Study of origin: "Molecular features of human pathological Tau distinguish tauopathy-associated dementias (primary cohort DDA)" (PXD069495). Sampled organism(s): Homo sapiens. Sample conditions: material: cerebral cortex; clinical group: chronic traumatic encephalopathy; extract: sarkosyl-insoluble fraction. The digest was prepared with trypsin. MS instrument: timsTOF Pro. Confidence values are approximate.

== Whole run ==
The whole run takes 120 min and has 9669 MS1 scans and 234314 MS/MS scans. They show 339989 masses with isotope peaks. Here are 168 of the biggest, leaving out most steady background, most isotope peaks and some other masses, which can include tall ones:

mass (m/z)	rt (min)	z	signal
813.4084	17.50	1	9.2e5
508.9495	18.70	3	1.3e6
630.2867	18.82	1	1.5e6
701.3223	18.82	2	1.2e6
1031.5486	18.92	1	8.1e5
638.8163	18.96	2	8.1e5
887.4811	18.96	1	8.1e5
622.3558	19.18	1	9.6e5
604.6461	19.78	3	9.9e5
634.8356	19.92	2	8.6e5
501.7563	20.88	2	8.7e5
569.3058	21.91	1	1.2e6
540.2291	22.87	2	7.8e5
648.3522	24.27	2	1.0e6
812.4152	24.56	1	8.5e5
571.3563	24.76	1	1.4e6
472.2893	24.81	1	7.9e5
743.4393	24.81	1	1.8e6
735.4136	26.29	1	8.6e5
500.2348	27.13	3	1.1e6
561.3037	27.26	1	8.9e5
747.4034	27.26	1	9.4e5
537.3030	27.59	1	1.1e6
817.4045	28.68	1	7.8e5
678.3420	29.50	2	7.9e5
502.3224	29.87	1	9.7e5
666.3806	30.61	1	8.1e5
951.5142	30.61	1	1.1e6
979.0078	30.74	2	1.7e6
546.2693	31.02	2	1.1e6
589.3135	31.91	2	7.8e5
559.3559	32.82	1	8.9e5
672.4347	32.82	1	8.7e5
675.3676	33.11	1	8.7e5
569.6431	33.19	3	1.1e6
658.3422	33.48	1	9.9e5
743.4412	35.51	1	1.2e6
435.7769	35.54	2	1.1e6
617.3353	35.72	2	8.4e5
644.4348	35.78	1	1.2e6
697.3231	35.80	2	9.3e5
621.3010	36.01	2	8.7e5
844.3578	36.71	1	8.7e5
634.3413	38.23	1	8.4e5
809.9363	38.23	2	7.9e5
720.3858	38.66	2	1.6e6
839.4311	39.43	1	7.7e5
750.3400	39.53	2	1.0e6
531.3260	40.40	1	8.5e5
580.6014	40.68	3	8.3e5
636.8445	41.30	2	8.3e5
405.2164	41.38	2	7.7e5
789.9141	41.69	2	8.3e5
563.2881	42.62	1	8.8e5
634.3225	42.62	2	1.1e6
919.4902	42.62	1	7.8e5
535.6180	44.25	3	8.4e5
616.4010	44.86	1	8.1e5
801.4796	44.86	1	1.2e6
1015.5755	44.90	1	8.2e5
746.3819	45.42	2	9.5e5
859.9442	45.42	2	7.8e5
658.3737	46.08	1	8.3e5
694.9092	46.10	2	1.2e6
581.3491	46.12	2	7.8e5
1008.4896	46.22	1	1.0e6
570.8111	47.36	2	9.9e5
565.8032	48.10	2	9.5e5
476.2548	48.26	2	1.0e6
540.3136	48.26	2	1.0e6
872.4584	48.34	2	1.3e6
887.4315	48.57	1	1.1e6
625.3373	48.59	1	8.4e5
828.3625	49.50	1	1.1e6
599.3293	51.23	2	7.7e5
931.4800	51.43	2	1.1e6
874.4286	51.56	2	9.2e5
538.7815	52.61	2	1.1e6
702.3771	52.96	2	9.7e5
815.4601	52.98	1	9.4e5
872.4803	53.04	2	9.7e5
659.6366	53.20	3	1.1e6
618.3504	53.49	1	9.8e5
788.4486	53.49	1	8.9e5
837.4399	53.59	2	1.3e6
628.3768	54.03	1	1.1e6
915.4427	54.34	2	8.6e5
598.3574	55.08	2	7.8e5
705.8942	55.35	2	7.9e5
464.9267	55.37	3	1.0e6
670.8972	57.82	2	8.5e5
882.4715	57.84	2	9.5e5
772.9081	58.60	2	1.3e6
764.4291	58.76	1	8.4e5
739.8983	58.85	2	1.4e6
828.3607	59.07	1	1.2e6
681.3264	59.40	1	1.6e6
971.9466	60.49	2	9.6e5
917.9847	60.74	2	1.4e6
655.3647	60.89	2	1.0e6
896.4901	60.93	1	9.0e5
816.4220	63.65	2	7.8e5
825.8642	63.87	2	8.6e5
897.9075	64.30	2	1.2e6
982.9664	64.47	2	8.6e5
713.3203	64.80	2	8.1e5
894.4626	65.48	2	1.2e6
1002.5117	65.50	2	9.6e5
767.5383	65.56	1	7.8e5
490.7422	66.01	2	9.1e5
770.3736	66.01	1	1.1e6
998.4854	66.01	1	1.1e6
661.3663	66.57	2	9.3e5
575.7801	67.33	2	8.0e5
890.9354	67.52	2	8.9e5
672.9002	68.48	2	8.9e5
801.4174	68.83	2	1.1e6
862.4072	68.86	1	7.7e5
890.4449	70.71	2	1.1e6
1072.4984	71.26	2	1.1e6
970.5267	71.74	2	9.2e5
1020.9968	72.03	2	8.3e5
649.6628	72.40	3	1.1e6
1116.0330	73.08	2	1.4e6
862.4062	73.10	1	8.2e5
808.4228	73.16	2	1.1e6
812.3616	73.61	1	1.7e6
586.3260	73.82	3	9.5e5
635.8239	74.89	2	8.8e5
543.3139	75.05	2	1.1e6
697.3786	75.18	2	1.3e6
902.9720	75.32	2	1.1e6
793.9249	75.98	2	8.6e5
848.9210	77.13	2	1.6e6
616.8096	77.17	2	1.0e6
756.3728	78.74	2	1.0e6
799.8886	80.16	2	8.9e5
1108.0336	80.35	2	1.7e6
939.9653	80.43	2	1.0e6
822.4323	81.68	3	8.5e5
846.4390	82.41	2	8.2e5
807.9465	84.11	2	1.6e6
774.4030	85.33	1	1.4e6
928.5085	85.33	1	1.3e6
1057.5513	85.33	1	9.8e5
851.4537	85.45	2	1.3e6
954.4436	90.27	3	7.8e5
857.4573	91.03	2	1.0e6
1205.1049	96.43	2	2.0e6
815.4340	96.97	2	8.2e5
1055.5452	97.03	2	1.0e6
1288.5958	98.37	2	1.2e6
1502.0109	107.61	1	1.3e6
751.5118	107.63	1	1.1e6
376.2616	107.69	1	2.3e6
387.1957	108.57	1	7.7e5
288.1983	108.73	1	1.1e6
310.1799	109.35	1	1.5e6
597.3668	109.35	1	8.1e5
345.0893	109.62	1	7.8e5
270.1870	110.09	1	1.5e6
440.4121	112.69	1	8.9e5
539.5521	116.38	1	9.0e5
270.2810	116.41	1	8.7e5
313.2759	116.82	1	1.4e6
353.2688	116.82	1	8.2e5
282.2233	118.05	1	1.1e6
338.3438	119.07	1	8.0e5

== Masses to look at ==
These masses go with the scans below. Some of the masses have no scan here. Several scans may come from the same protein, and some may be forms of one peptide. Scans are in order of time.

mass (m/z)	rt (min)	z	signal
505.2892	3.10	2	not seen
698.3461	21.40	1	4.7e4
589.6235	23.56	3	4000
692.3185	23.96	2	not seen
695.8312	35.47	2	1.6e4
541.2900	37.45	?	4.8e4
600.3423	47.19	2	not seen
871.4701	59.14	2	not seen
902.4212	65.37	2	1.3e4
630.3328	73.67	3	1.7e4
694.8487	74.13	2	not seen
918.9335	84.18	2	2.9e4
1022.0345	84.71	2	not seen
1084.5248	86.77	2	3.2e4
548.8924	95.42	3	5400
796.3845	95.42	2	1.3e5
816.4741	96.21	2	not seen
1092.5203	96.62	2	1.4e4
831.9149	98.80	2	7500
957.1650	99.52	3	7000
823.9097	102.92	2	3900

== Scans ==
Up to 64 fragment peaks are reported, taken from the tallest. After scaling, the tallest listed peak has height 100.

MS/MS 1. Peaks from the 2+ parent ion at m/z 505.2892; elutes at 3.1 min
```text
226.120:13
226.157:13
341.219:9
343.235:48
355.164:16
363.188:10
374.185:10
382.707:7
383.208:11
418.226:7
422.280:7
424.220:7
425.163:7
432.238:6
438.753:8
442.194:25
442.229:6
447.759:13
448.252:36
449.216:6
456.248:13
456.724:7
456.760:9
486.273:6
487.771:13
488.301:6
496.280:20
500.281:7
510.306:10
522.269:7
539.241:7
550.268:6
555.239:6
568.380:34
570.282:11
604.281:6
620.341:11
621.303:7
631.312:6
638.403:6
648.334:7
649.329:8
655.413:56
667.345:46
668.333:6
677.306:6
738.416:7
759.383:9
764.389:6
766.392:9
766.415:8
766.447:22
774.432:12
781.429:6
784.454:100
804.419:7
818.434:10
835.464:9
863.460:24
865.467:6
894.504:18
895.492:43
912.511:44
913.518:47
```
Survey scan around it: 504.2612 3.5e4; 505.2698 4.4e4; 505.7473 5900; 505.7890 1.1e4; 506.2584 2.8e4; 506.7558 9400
Peak identities:
226.120  b2+
226.157  PK internal
343.235  y3+
355.164  b3+
374.185  b7-NH3++
382.707  b7++
425.163  b4-NH3+
432.238  b8++
442.194  b4+
442.229  ESPK internal
447.759  y8-H2O++
448.252  y8-NH3++
456.760  y8++
496.280  p-H2O++
539.241  b5+
568.380  y5+
649.329  b6-H2O+
655.413  y6+
667.345  b6+
764.389  b7+
766.447  y7-H2O+
784.454  y7+
835.464  a8+
863.460  b8+
894.504  y8-H2O+
895.492  y8-NH3+
912.511  y8+
913.518  y8+ 13C
First choice: PQESPKPVK
Match probability: 0.99

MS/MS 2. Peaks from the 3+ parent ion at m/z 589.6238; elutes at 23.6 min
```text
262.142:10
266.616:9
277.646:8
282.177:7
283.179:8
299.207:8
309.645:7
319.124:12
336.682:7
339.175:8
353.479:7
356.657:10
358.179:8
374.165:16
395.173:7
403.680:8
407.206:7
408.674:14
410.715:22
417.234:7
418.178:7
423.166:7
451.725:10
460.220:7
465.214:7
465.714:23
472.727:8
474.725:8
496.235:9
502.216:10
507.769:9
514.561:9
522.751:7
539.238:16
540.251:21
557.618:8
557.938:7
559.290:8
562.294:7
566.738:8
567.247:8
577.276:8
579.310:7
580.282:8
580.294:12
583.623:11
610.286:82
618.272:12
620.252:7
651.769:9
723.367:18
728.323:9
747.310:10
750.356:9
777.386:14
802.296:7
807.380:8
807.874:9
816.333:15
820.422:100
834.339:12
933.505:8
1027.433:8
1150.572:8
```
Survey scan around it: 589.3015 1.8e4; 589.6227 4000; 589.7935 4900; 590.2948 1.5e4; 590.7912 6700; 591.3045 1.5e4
Peak identities:
262.142  y2+
309.645  b5++
358.179  y3-H2O+
374.165  b6++
408.674  b7-H2O++
410.715  y7++
465.214  b8-H2O++
465.714  b8-NH3++
522.751  b9++
539.238  y4+
559.290  PLAYN internal
583.623  p-H2O+++
610.286  y5+
618.272  b5+
723.367  y6+
747.310  b6+
816.333  b7-H2O+
820.422  y7+
834.339  b7+
933.505  y8+
First choice: SQHQHESLPLAYNDK
Match probability: 0.99

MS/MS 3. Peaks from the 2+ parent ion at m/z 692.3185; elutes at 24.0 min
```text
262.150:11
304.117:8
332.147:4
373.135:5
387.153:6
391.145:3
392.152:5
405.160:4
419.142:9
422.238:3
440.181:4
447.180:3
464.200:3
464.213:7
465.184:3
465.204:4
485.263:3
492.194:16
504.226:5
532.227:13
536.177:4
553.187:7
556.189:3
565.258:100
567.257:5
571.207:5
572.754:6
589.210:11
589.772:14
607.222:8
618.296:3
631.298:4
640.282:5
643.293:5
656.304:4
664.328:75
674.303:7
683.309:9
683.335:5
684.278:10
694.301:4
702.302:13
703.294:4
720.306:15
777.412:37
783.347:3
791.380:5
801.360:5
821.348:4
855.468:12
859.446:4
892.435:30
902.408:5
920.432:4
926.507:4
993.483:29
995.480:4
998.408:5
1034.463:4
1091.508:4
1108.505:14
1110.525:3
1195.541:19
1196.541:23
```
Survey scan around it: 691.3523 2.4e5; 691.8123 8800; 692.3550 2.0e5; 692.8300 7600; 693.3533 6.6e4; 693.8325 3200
Peak identities:
262.150  y2+
373.135  b4-H2O+
391.145  b4+
405.160  TSDT internal
419.142  SDTD internal
447.180  y4-NH3+
464.200  a5+
464.213  y4+
492.194  b5+
565.258  y5+
589.210  b6-H2O+
589.772  y11-NH3++
607.222  b6+
640.282  y12-NH3++
664.328  y6+
683.309  p-H2O++
702.302  b7-H2O+
720.306  b7+
777.412  y7+
801.360  b8-H2O+
892.435  y8+
902.408  b9-H2O+
920.432  b9+
993.483  y9+
1108.505  y10+
1195.541  y11+
1196.541  y11+ 13C
First choice: STSDTDLVTSDSR
Match probability: 0.99

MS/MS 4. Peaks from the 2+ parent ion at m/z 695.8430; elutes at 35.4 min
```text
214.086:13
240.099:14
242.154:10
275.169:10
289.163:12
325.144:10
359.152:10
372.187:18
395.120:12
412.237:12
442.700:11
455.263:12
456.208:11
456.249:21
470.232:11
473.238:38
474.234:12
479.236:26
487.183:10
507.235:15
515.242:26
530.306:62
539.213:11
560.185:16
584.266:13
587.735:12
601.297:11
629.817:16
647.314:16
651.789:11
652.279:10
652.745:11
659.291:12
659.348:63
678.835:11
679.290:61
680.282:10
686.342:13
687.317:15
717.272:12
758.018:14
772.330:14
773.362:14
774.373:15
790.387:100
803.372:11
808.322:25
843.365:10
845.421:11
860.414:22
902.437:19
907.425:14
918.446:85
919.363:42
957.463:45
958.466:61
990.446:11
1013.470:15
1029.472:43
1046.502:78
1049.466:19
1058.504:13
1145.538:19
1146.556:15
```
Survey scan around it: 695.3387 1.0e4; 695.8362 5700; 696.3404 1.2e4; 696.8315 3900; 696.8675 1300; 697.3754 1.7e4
Peak identities:
214.086  b3-H2O+
289.163  y2+
456.208  b5-NH3+
473.238  b5+
515.242  y8-NH3++
530.306  y4+
584.266  b6-NH3+
601.297  b6+
659.348  y5+
773.362  y6-NH3+
790.387  y6+
843.365  b8-H2O+
918.446  y7+
1029.472  y8-NH3+
1046.502  y8+
First choice: SGSIQQMEQLNR
Match probability: 0.99

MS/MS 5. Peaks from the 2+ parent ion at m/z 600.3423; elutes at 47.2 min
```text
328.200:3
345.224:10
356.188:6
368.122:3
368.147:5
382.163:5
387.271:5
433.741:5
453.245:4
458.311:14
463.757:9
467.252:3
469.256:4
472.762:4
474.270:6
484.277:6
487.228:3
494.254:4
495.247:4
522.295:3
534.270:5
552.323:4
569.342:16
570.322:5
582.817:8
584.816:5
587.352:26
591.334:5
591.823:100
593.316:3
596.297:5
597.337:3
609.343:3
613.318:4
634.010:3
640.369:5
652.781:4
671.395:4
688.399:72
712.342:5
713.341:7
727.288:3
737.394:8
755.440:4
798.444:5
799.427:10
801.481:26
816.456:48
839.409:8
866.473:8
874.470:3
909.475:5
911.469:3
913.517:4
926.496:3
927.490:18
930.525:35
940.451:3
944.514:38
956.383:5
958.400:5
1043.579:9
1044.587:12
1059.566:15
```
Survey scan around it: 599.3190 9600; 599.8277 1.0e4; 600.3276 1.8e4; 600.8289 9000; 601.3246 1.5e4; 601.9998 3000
Peak identities:
387.271  y3+
458.311  y4+
463.757  y8-H2O++
472.762  y8++
522.295  y9++
569.342  y5-H2O+
570.322  y5-NH3+
587.352  y5+
591.334  p-H2O++
591.823  p-NH3++
596.297  b6-NH3+
688.399  y6+
798.444  y7-H2O+
799.427  y7-NH3+
816.456  y7+
909.475  b9-NH3+
926.496  b9+
927.490  y8-NH3+
944.514  y8+
1043.579  y9+
First choice: GVVQQTEALVR
Match probability: 0.99

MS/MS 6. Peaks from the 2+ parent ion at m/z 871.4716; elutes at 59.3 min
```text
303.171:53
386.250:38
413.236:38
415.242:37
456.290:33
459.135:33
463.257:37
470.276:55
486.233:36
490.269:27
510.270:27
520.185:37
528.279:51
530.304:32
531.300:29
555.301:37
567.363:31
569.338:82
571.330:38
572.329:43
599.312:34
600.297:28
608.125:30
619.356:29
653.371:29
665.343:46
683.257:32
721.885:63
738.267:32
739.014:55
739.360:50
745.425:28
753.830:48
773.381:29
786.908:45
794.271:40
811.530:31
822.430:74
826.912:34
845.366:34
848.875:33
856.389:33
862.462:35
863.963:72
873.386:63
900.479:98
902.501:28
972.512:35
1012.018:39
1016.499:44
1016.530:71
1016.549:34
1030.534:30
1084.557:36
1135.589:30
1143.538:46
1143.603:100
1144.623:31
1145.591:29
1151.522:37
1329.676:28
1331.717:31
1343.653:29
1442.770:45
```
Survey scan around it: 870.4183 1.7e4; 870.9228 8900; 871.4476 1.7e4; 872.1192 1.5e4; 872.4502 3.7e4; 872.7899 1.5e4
Peak identities:
303.171  y2+
413.236  b4+
530.304  y4+
599.312  b5+
665.343  y10++
721.885  y11++
900.479  y7+
1084.557  b9+
1143.603  y9+
1329.676  y10+
1442.770  y11+
First choice: VAELWKDEIQNIQR
Match probability: 0.80

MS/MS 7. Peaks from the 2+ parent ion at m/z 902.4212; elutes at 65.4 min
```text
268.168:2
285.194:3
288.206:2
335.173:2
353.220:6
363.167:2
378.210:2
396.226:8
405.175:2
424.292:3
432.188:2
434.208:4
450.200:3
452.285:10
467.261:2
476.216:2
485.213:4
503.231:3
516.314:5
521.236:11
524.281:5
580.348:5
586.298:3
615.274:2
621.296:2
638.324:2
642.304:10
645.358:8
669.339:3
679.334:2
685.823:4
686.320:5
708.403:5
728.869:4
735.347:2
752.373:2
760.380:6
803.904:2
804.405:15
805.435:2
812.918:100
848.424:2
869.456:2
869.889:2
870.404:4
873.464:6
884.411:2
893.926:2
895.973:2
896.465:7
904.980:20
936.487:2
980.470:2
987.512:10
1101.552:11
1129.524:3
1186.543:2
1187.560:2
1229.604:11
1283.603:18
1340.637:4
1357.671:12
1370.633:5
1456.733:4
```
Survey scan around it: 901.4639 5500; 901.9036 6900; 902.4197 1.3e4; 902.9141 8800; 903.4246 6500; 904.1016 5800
Peak identities:
335.173  a4+
363.167  b4+
434.208  b5+
503.231  b6-H2O+
521.236  b6+
642.304  y11++
669.339  y5+
685.823  y12++
686.320  y12++ 13C
1129.524  y9+
1186.543  y10+
1283.603  y11+
1370.633  y12+
First choice: GSFAASPGPTFDAYYPR
Match probability: 0.90

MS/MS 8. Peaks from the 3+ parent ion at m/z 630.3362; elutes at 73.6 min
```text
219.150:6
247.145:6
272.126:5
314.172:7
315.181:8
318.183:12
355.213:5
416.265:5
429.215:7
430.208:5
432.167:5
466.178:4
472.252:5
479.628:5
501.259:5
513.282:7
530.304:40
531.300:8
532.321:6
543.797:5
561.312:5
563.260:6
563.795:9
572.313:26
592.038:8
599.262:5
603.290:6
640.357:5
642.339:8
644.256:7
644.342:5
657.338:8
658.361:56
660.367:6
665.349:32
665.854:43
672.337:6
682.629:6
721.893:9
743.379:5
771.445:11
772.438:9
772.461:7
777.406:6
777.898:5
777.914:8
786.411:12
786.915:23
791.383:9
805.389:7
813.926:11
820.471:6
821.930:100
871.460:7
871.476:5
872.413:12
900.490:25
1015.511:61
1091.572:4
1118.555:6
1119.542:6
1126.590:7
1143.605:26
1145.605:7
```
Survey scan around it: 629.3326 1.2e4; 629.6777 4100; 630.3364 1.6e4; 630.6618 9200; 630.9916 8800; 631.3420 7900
Peak identities:
219.150  a2+
247.145  b2+
314.172  AEL internal
315.181  WK internal
318.183  b3+
416.265  y3+
429.215  b4-H2O+
430.208  WKD internal
513.282  y4-NH3+
530.304  y4+
563.795  y9-NH3++
572.313  y9++
658.361  y5+
665.349  y10++
665.854  y10++ 13C
721.893  y11++
771.445  y6+
777.406  y12-H2O++
777.898  y12-NH3++
777.914  y12-H2O++ 13C
786.411  y12++
821.930  y13++
871.460  y14++
900.490  y7+
1015.511  y8+
1118.555  b9+
1126.590  y9-NH3+
1143.605  y9+
First choice: FVAELWKDEIQNIQR
Match probability: 0.99

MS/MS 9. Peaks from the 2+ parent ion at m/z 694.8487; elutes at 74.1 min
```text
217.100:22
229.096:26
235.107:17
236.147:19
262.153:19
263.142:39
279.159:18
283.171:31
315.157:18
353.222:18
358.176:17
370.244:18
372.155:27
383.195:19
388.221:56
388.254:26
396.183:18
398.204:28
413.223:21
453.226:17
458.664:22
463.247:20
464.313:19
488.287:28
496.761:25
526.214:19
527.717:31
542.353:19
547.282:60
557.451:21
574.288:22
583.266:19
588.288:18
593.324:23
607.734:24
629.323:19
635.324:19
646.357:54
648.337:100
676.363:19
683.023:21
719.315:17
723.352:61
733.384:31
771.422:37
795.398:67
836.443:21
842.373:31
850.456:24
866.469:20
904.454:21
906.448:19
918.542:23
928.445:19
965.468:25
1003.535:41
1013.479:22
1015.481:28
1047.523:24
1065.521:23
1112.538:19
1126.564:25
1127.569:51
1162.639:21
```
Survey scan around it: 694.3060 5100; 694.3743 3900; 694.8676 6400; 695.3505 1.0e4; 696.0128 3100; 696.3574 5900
Peak identities:
263.142  b2+
358.176  PYP internal
388.221  y4+
398.204  y7++
463.247  b4+
648.337  y6+
723.352  b6-H2O+
795.398  y7+
1013.479  y9+
1126.564  y10+
First choice: YVLSMFPYPSGK
Match probability: 0.99

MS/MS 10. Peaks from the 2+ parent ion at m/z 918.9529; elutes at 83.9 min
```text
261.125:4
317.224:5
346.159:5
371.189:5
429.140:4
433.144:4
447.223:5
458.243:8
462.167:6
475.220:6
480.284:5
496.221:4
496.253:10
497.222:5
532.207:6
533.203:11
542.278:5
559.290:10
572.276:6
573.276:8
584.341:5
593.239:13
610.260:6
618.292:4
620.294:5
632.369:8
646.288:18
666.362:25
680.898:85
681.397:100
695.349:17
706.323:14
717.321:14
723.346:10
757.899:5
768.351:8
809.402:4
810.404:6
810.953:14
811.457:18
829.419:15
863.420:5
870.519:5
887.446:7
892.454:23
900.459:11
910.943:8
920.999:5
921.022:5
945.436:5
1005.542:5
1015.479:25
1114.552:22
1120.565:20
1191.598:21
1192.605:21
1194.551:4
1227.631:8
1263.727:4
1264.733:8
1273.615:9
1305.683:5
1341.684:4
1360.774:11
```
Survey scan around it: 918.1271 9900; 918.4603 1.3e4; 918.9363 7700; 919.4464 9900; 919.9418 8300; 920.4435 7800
Peak identities:
317.224  y3+
462.167  b4+
480.284  y4+
533.203  b5+
618.292  a6+
646.288  b6+
666.362  y5+
717.321  b7+
768.351  b8-CH4SO+
892.454  y7+
945.436  b9+
1005.542  y8+
1120.565  y9+
1191.598  y10+
1192.605  y10+ 13C
First choice: AM[+15.9949]QDALADLPEWYGIK
Match probability: 0.99

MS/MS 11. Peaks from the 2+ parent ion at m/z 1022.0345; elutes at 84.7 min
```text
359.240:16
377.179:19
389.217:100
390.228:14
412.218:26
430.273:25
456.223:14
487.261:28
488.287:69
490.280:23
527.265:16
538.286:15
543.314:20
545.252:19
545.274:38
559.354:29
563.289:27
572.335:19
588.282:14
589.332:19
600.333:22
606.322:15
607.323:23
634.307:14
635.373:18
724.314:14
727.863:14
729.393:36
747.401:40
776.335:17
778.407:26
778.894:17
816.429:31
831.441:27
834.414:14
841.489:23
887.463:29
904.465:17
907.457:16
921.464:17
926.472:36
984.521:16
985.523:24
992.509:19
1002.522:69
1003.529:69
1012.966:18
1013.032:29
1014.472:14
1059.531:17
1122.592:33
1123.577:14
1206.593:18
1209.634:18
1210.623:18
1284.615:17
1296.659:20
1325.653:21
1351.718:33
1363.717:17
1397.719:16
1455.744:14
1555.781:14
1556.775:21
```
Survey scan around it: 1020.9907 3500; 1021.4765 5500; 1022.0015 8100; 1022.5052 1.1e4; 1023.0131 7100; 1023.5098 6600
Peak identities:
359.240  y3+
389.217  b3+
430.273  y4+
488.287  b4+
589.332  b5+
727.863  y14++
729.393  b7-H2O+
747.401  b7+
816.429  b8-H2O+
921.464  b9+
926.472  y8+
1002.522  b10-H2O+
1003.529  b10-H2O+ 13C
1013.032  p-H2O++
1122.592  y10+
1209.634  y11+
1296.659  y12+
1397.719  y13+
1555.781  y15+
1556.775  y15+ 13C
First choice: LQFVTGTSSVPYEGFAALR
Match probability: 0.99

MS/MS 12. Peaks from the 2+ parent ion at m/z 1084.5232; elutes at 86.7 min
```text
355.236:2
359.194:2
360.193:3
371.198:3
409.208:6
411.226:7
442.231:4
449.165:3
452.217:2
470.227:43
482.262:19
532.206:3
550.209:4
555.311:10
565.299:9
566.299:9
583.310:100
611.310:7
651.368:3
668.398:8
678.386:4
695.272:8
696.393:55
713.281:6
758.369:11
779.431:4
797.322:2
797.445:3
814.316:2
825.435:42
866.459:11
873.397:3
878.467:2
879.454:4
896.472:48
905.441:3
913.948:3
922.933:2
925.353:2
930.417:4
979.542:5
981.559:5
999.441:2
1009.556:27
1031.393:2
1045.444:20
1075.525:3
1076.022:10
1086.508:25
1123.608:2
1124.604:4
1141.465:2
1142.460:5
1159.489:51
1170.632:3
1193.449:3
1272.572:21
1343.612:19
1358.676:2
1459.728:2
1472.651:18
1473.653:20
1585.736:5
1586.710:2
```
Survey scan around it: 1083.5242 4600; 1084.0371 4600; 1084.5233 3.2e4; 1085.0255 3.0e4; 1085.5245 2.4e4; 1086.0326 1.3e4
Peak identities:
409.208  y3+
449.165  b4+
565.299  y5+
678.386  y6+
779.431  y7+
866.459  y8+
979.542  y9+
1124.604  y10-H2O+
1358.676  y12+
1459.728  y13+
First choice: FADDPYTESYISTIGVDFK
Match probability: 0.90

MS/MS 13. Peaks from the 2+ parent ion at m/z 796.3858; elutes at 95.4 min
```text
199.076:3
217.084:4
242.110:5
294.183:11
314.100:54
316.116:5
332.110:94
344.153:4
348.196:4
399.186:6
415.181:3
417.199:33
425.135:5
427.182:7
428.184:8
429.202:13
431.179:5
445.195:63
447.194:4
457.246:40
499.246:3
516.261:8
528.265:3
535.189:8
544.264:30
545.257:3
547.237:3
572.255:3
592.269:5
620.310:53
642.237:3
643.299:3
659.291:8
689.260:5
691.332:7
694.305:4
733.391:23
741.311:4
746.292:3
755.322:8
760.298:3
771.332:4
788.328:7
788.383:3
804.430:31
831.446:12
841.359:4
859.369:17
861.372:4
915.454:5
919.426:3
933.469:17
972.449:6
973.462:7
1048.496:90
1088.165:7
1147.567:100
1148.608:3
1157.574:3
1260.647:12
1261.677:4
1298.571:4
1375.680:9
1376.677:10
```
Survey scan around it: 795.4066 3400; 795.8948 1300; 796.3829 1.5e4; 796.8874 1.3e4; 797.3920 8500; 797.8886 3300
Peak identities:
217.084  b2+
294.183  y2+
314.100  b3-H2O+
316.116  DEA internal
332.110  b3+
415.181  VDEA internal
417.199  a4+
427.182  b4-H2O+
429.202  DEAI internal
445.195  b4+
457.246  y3+
544.264  b5+
620.310  y4+
659.291  b6+
733.391  y5+
788.328  b7+
804.430  y6+
841.359  b8-H2O+
859.369  b8+
915.454  y7-H2O+
933.469  y7+
972.449  b9+
1048.496  y8+
1147.567  y9+
1260.647  y10+
1298.571  b11+
1375.680  y11+
1376.677  y11+ 13C
First choice: DTDIVDEAIYYFK
Match probability: 0.99

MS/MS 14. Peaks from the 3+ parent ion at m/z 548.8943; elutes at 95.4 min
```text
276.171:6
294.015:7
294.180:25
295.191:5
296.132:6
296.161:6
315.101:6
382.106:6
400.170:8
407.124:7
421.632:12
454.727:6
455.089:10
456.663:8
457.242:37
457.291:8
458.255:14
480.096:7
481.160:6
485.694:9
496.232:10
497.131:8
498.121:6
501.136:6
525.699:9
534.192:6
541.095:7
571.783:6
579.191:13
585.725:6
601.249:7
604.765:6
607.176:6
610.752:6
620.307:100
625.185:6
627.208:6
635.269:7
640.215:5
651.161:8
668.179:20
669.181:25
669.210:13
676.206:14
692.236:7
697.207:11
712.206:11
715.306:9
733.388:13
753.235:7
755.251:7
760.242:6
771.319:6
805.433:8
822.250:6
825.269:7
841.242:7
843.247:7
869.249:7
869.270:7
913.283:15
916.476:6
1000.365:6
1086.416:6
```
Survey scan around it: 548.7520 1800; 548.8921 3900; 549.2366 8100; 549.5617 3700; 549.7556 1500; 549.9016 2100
Relative to scan 13, the neutral mass is about 52.90 Da heavier. Shared peaks include that scan's y2+, y3+, y4+ and y5+. Moved by the same mass: scan 13's b6+ to 712.206, b7+ to 841.242.
Peak identities:
276.171  y2-H2O+
294.180  y2+
457.242  y3+
480.096  b4-H2O+
620.307  y4+
712.206  b6+
733.388  y5+
841.242  b7+
First choice: DTDIVDEAIYYFK, carrying an iron(III) ion in place of three protons (+52.911 Da) at an undetermined site
Match probability: 0.90

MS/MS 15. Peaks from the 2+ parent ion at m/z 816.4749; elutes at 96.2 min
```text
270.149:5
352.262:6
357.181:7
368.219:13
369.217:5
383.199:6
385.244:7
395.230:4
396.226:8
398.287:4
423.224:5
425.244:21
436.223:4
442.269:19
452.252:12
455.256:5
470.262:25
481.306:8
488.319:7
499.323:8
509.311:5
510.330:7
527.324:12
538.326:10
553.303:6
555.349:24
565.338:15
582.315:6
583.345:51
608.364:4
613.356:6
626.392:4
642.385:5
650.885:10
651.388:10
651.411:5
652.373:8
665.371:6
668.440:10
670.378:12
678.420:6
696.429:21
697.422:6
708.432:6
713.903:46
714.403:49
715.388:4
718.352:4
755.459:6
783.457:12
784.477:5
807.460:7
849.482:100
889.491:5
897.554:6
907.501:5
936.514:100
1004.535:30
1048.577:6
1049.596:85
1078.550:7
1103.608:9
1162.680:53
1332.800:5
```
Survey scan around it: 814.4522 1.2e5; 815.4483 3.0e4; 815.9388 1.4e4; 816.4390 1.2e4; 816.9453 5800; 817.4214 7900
Peak identities:
357.181  b4+
425.244  y7++
442.269  a5+
452.252  b5-H2O+
470.262  b5+
488.319  y4+
555.349  a6+
565.338  b6-H2O+
583.345  b6+
651.388  y5+
678.420  b7-H2O+
696.429  b7+
783.457  b8+
807.460  p-H2O++
849.482  y7+
936.514  y8+
1049.596  y9+
1162.680  y10+
1332.800  y12+
First choice: GLEGLLLSPTYLSLR
Match probability: 0.99

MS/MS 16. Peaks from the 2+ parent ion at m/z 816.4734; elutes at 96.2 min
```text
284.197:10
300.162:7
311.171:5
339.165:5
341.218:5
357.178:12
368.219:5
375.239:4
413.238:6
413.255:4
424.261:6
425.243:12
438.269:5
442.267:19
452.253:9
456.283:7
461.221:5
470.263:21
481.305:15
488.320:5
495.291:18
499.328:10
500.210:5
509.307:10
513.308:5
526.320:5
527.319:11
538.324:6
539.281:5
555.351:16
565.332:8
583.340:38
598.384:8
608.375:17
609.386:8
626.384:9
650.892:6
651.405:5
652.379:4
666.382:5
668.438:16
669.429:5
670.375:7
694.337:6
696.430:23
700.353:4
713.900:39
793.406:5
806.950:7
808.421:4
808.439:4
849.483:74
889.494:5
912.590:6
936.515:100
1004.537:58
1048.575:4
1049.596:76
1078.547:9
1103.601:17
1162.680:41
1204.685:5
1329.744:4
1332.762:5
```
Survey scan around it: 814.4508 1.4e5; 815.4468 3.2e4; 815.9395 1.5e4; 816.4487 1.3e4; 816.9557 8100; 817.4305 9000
Same precursor as scan 15 and at about the same time. Recurring here: that scan's b6+, b7+, y4+, y7+, y7++, y8+, y9+ and y10+.
Peak identities:
284.197  GLL internal
339.165  b4-H2O+
357.178  b4+
375.239  y3+
413.238  LEGL internal
425.243  y7++
442.267  a5+
452.253  b5-H2O+
470.263  b5+
488.320  y4+
555.351  a6+
565.332  b6-H2O+
583.340  b6+
668.438  a7+
696.430  b7+
849.483  y7+
936.515  y8+
1049.596  y9+
1162.680  y10+
First choice: GLEGLLLSPTYLSLR
Match probability: 0.99

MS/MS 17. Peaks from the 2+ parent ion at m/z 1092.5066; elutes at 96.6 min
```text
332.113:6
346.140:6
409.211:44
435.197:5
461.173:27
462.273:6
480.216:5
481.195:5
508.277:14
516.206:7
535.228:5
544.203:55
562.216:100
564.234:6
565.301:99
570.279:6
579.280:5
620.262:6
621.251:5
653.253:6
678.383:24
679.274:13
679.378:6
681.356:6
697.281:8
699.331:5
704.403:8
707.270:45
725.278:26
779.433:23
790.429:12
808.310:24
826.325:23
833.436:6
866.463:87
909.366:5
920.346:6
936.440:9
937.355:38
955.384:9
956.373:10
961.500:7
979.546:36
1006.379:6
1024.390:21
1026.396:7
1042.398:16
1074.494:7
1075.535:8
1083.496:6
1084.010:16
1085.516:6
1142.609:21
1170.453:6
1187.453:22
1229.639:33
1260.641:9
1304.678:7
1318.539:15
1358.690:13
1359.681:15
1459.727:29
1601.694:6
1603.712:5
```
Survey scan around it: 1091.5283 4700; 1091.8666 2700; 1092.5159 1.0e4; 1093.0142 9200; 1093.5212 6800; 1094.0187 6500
Against scan 12, this peptide measures about 15.97 Da heavier. Shared peaks include that scan's y3+, y5+, y6+, y7+, y8+, y9+, y12+ and y13+.
Peak identities:
409.211  y3+
481.195  YTES internal
508.277  y4+
544.203  b5-H2O+
562.216  b5+
565.301  y5+
678.383  y6+
697.281  a6+
707.270  b6-H2O+
725.278  b6+
779.433  y7+
808.310  b7-H2O+
826.325  b7+
866.463  y8+
937.355  b8-H2O+
955.384  b8+
979.546  y9+
1024.390  b9-H2O+
1042.398  b9+
1083.496  p-H2O++
1084.010  p-NH3++
1142.609  y10+
1187.453  b10-H2O+
1229.639  y11+
1318.539  b11+
1358.690  y12+
1459.727  y13+
1601.694  b14-H2O+
First choice: FADDP[+15.9949]YTESYISTIGVDFK
Match probability: 0.70

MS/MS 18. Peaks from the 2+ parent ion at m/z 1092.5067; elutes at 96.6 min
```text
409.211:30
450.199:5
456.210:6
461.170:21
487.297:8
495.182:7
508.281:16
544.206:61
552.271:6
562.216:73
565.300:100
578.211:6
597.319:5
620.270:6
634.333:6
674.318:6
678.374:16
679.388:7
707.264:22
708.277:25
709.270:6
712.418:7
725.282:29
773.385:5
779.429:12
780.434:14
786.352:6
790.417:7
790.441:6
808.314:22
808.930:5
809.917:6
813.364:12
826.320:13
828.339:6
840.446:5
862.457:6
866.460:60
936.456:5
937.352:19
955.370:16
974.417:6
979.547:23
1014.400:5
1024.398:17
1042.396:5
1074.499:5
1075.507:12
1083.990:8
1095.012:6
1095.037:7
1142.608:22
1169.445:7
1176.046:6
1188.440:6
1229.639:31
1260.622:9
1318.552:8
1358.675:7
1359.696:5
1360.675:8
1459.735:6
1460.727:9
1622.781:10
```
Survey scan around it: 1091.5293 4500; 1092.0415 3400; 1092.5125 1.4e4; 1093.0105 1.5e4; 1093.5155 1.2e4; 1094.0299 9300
Against scan 12, the neutral mass is about 15.97 Da heavier. Recurring here: scan 12's y3+, y5+, y6+, y7+, y8+, y9+, y12+ and y13+.
Peak identities:
409.211  y3+
508.281  y4+
544.206  b5-H2O+
562.216  b5+
565.300  y5+
678.374  y6+
707.264  b6-H2O+
725.282  b6+
779.429  y7+
808.314  b7-H2O+
826.320  b7+
866.460  y8+
937.352  b8-H2O+
955.370  b8+
979.547  y9+
1014.400  a9+
1024.398  b9-H2O+
1042.396  b9+
1083.990  p-NH3++
1142.608  y10+
1229.639  y11+
1318.552  b11+
1358.675  y12+
1459.735  y13+
1460.727  y13+ 13C
1622.781  y14+
First choice: FADDP[+15.9949]YTESYISTIGVDFK
Match probability: 0.70

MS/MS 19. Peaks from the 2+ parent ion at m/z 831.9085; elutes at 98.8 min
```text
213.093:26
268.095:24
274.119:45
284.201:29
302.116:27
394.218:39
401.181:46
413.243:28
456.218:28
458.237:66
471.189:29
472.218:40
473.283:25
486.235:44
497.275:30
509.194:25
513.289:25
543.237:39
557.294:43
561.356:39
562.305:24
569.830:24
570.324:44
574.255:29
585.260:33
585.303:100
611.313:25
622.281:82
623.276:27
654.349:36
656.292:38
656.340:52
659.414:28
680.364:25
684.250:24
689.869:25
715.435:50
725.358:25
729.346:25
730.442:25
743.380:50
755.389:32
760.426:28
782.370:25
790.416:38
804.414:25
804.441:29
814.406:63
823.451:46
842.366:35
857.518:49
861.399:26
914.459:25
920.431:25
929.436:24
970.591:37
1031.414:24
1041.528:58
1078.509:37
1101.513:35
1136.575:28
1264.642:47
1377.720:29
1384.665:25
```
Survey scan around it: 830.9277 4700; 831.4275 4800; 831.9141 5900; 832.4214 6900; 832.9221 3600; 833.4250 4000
Peak identities:
401.181  DWV internal
458.237  a4+
472.218  DWVA internal
486.235  b4+
509.194  y4+
585.303  b5+
622.281  y5+
656.340  b6+
725.358  b7-H2O+
743.380  b7+
814.406  b8+
920.431  y8+
1041.528  b10+
1078.509  y10+
1384.665  b13+
First choice: ALDWVASANLLDDIM[+15.9949]
Match probability: 0.99

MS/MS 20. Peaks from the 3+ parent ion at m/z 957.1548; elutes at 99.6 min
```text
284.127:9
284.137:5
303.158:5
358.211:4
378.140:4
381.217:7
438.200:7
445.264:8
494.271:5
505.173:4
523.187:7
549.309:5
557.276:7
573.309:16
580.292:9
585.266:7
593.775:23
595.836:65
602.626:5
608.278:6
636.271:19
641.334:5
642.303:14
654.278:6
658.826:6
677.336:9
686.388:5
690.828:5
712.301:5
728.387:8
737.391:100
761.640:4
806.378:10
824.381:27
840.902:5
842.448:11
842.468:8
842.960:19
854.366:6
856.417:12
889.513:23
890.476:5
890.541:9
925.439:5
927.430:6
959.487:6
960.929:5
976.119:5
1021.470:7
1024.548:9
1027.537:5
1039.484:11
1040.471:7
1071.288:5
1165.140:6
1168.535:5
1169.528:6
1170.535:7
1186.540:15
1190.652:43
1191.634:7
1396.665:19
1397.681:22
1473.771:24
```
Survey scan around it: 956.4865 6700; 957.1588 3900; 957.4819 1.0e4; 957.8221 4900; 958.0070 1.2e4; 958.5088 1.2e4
Peak identities:
284.127  PGE internal
358.211  FPI internal
381.217  y3+
438.200  PGEPG internal
445.264  y8++
523.187  b4-H2O+
585.266  PGEPGF internal
595.836  y11++
636.271  b5-H2O+
654.278  b5+
728.387  y14-H2O++
737.391  y14++
806.378  b7-H2O+
824.381  b7+
842.468  y16++
889.513  y8+
925.439  b8+
1021.470  b9-H2O+
1039.484  b9+
1165.140  y22++
1168.535  b10-H2O+
1169.528  b10-NH3+
1170.535  b10-NH3+ 13C
1186.540  b10+
1190.652  y11+
1396.665  b12+
1473.771  y14+
First choice: EM[+15.9949]YTLGITNFPIPGEPGFPLNAIYAK
Match probability: 0.90

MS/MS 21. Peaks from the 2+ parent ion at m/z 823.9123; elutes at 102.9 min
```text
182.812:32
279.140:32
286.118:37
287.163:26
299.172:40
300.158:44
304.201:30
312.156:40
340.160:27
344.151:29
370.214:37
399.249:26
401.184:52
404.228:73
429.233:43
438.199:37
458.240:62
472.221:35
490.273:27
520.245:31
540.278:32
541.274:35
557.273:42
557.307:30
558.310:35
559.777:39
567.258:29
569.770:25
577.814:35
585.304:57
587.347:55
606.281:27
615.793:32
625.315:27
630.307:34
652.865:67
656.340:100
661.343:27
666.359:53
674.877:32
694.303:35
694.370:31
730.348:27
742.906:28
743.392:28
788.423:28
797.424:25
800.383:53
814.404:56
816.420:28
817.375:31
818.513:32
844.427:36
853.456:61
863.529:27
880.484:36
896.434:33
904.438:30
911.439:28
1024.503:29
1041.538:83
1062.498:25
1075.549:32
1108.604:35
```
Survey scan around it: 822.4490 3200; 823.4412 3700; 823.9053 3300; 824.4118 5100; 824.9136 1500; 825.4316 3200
Relative to scan 19, the neutral mass is about 15.99 Da lighter. Shared peaks include that scan's b5+, b6+, b8+ and b10+. Shifted by that mass: that scan's y5+ to 606.281, y8+ to 904.438, y10+ to 1062.498.
Peak identities:
300.158  b3+
557.307  a5+
585.304  b5+
606.281  y5+
656.340  b6+
814.404  b8+
904.438  y8+
911.439  b9-NH3+
1024.503  b10-NH3+
1041.538  b10+
1062.498  y10+
First choice: ALDWVASANLLDDIM
Match probability: 0.90

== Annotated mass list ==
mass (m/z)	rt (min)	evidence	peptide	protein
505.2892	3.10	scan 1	PQESPKPVK	MYH10 (or a close relative)
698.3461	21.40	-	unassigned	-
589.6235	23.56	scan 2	SQHQHESLPLAYNDK	HECW1
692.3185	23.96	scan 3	STSDTDLVTSDSR	HECW1
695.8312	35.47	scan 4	SGSIQQMEQLNR	HECW1
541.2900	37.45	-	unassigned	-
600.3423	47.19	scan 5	GVVQQTEALVR	HECW1
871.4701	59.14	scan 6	VAELWKDEIQNIQR (uncertain)	MYH10 (or a close relative), if the peptide is right
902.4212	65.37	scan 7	GSFAASPGPTFDAYYPR	AJM1
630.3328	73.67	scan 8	FVAELWKDEIQNIQR	MYH10 (or a close relative)
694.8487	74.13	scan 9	YVLSMFPYPSGK	LARS2
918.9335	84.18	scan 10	AM[+15.9949]QDALADLPEWYGIK	LARS2
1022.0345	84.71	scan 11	LQFVTGTSSVPYEGFAALR	HECW1
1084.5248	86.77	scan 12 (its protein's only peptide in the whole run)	FADDPYTESYISTIGVDFK	RAB1C (rests on one peptide)
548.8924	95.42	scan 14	DTDIVDEAIYYFK with an iron(III) ion in place of three protons (+52.911 Da) (unlocalised)	ARPC3
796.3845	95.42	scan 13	DTDIVDEAIYYFK	ARPC3
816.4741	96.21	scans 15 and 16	GLEGLLLSPTYLSLR	AJM1
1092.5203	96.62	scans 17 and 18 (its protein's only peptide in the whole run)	FADDP[+15.9949]YTESYISTIGVDFK (uncertain)	RAB1C, if the peptide is right (rests on one peptide)
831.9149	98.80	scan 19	ALDWVASANLLDDIM[+15.9949]	AJM1
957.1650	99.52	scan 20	EM[+15.9949]YTLGITNFPIPGEPGFPLNAIYAK	ARPC3
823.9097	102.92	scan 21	ALDWVASANLLDDIM	AJM1

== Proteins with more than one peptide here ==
- Scans 1 and 8: 2 peptides of Isoform 4 of Myosin-10 (MYH10, P35580-4). These scans cover residues 211-219 and 624-638 of its 2007 residues. Each could also come from a close relative. Scan 6 may belong here too.
- Scans 2, 3, 4, 5 and 11: 5 peptides of E3 ubiquitin-protein ligase HECW1 (HECW1, Q76N89). These scans cover residues 66-78, 872-883, 1104-1118, 1451-1461 and 1531-1549 of its 1606 residues.
- Scans 7, 15, 16, 19 and 21: 3 peptides of Apical junction component 1 homolog (AJM1, C9J069). These scans cover residues 292-308, 769-783 and 962-976 of its 976 residues.
- Scans 9 and 10: 2 peptides of Leucine--tRNA ligase, mitochondrial (LARS2, Q15031). These scans cover residues 85-96 and 251-266 of its 903 residues.
- Scans 13, 14 and 20: 2 peptides of Actin-related protein 2/3 complex subunit 3 (ARPC3, O15145). These scans cover residues 38-50 and 94-119 of its 178 residues.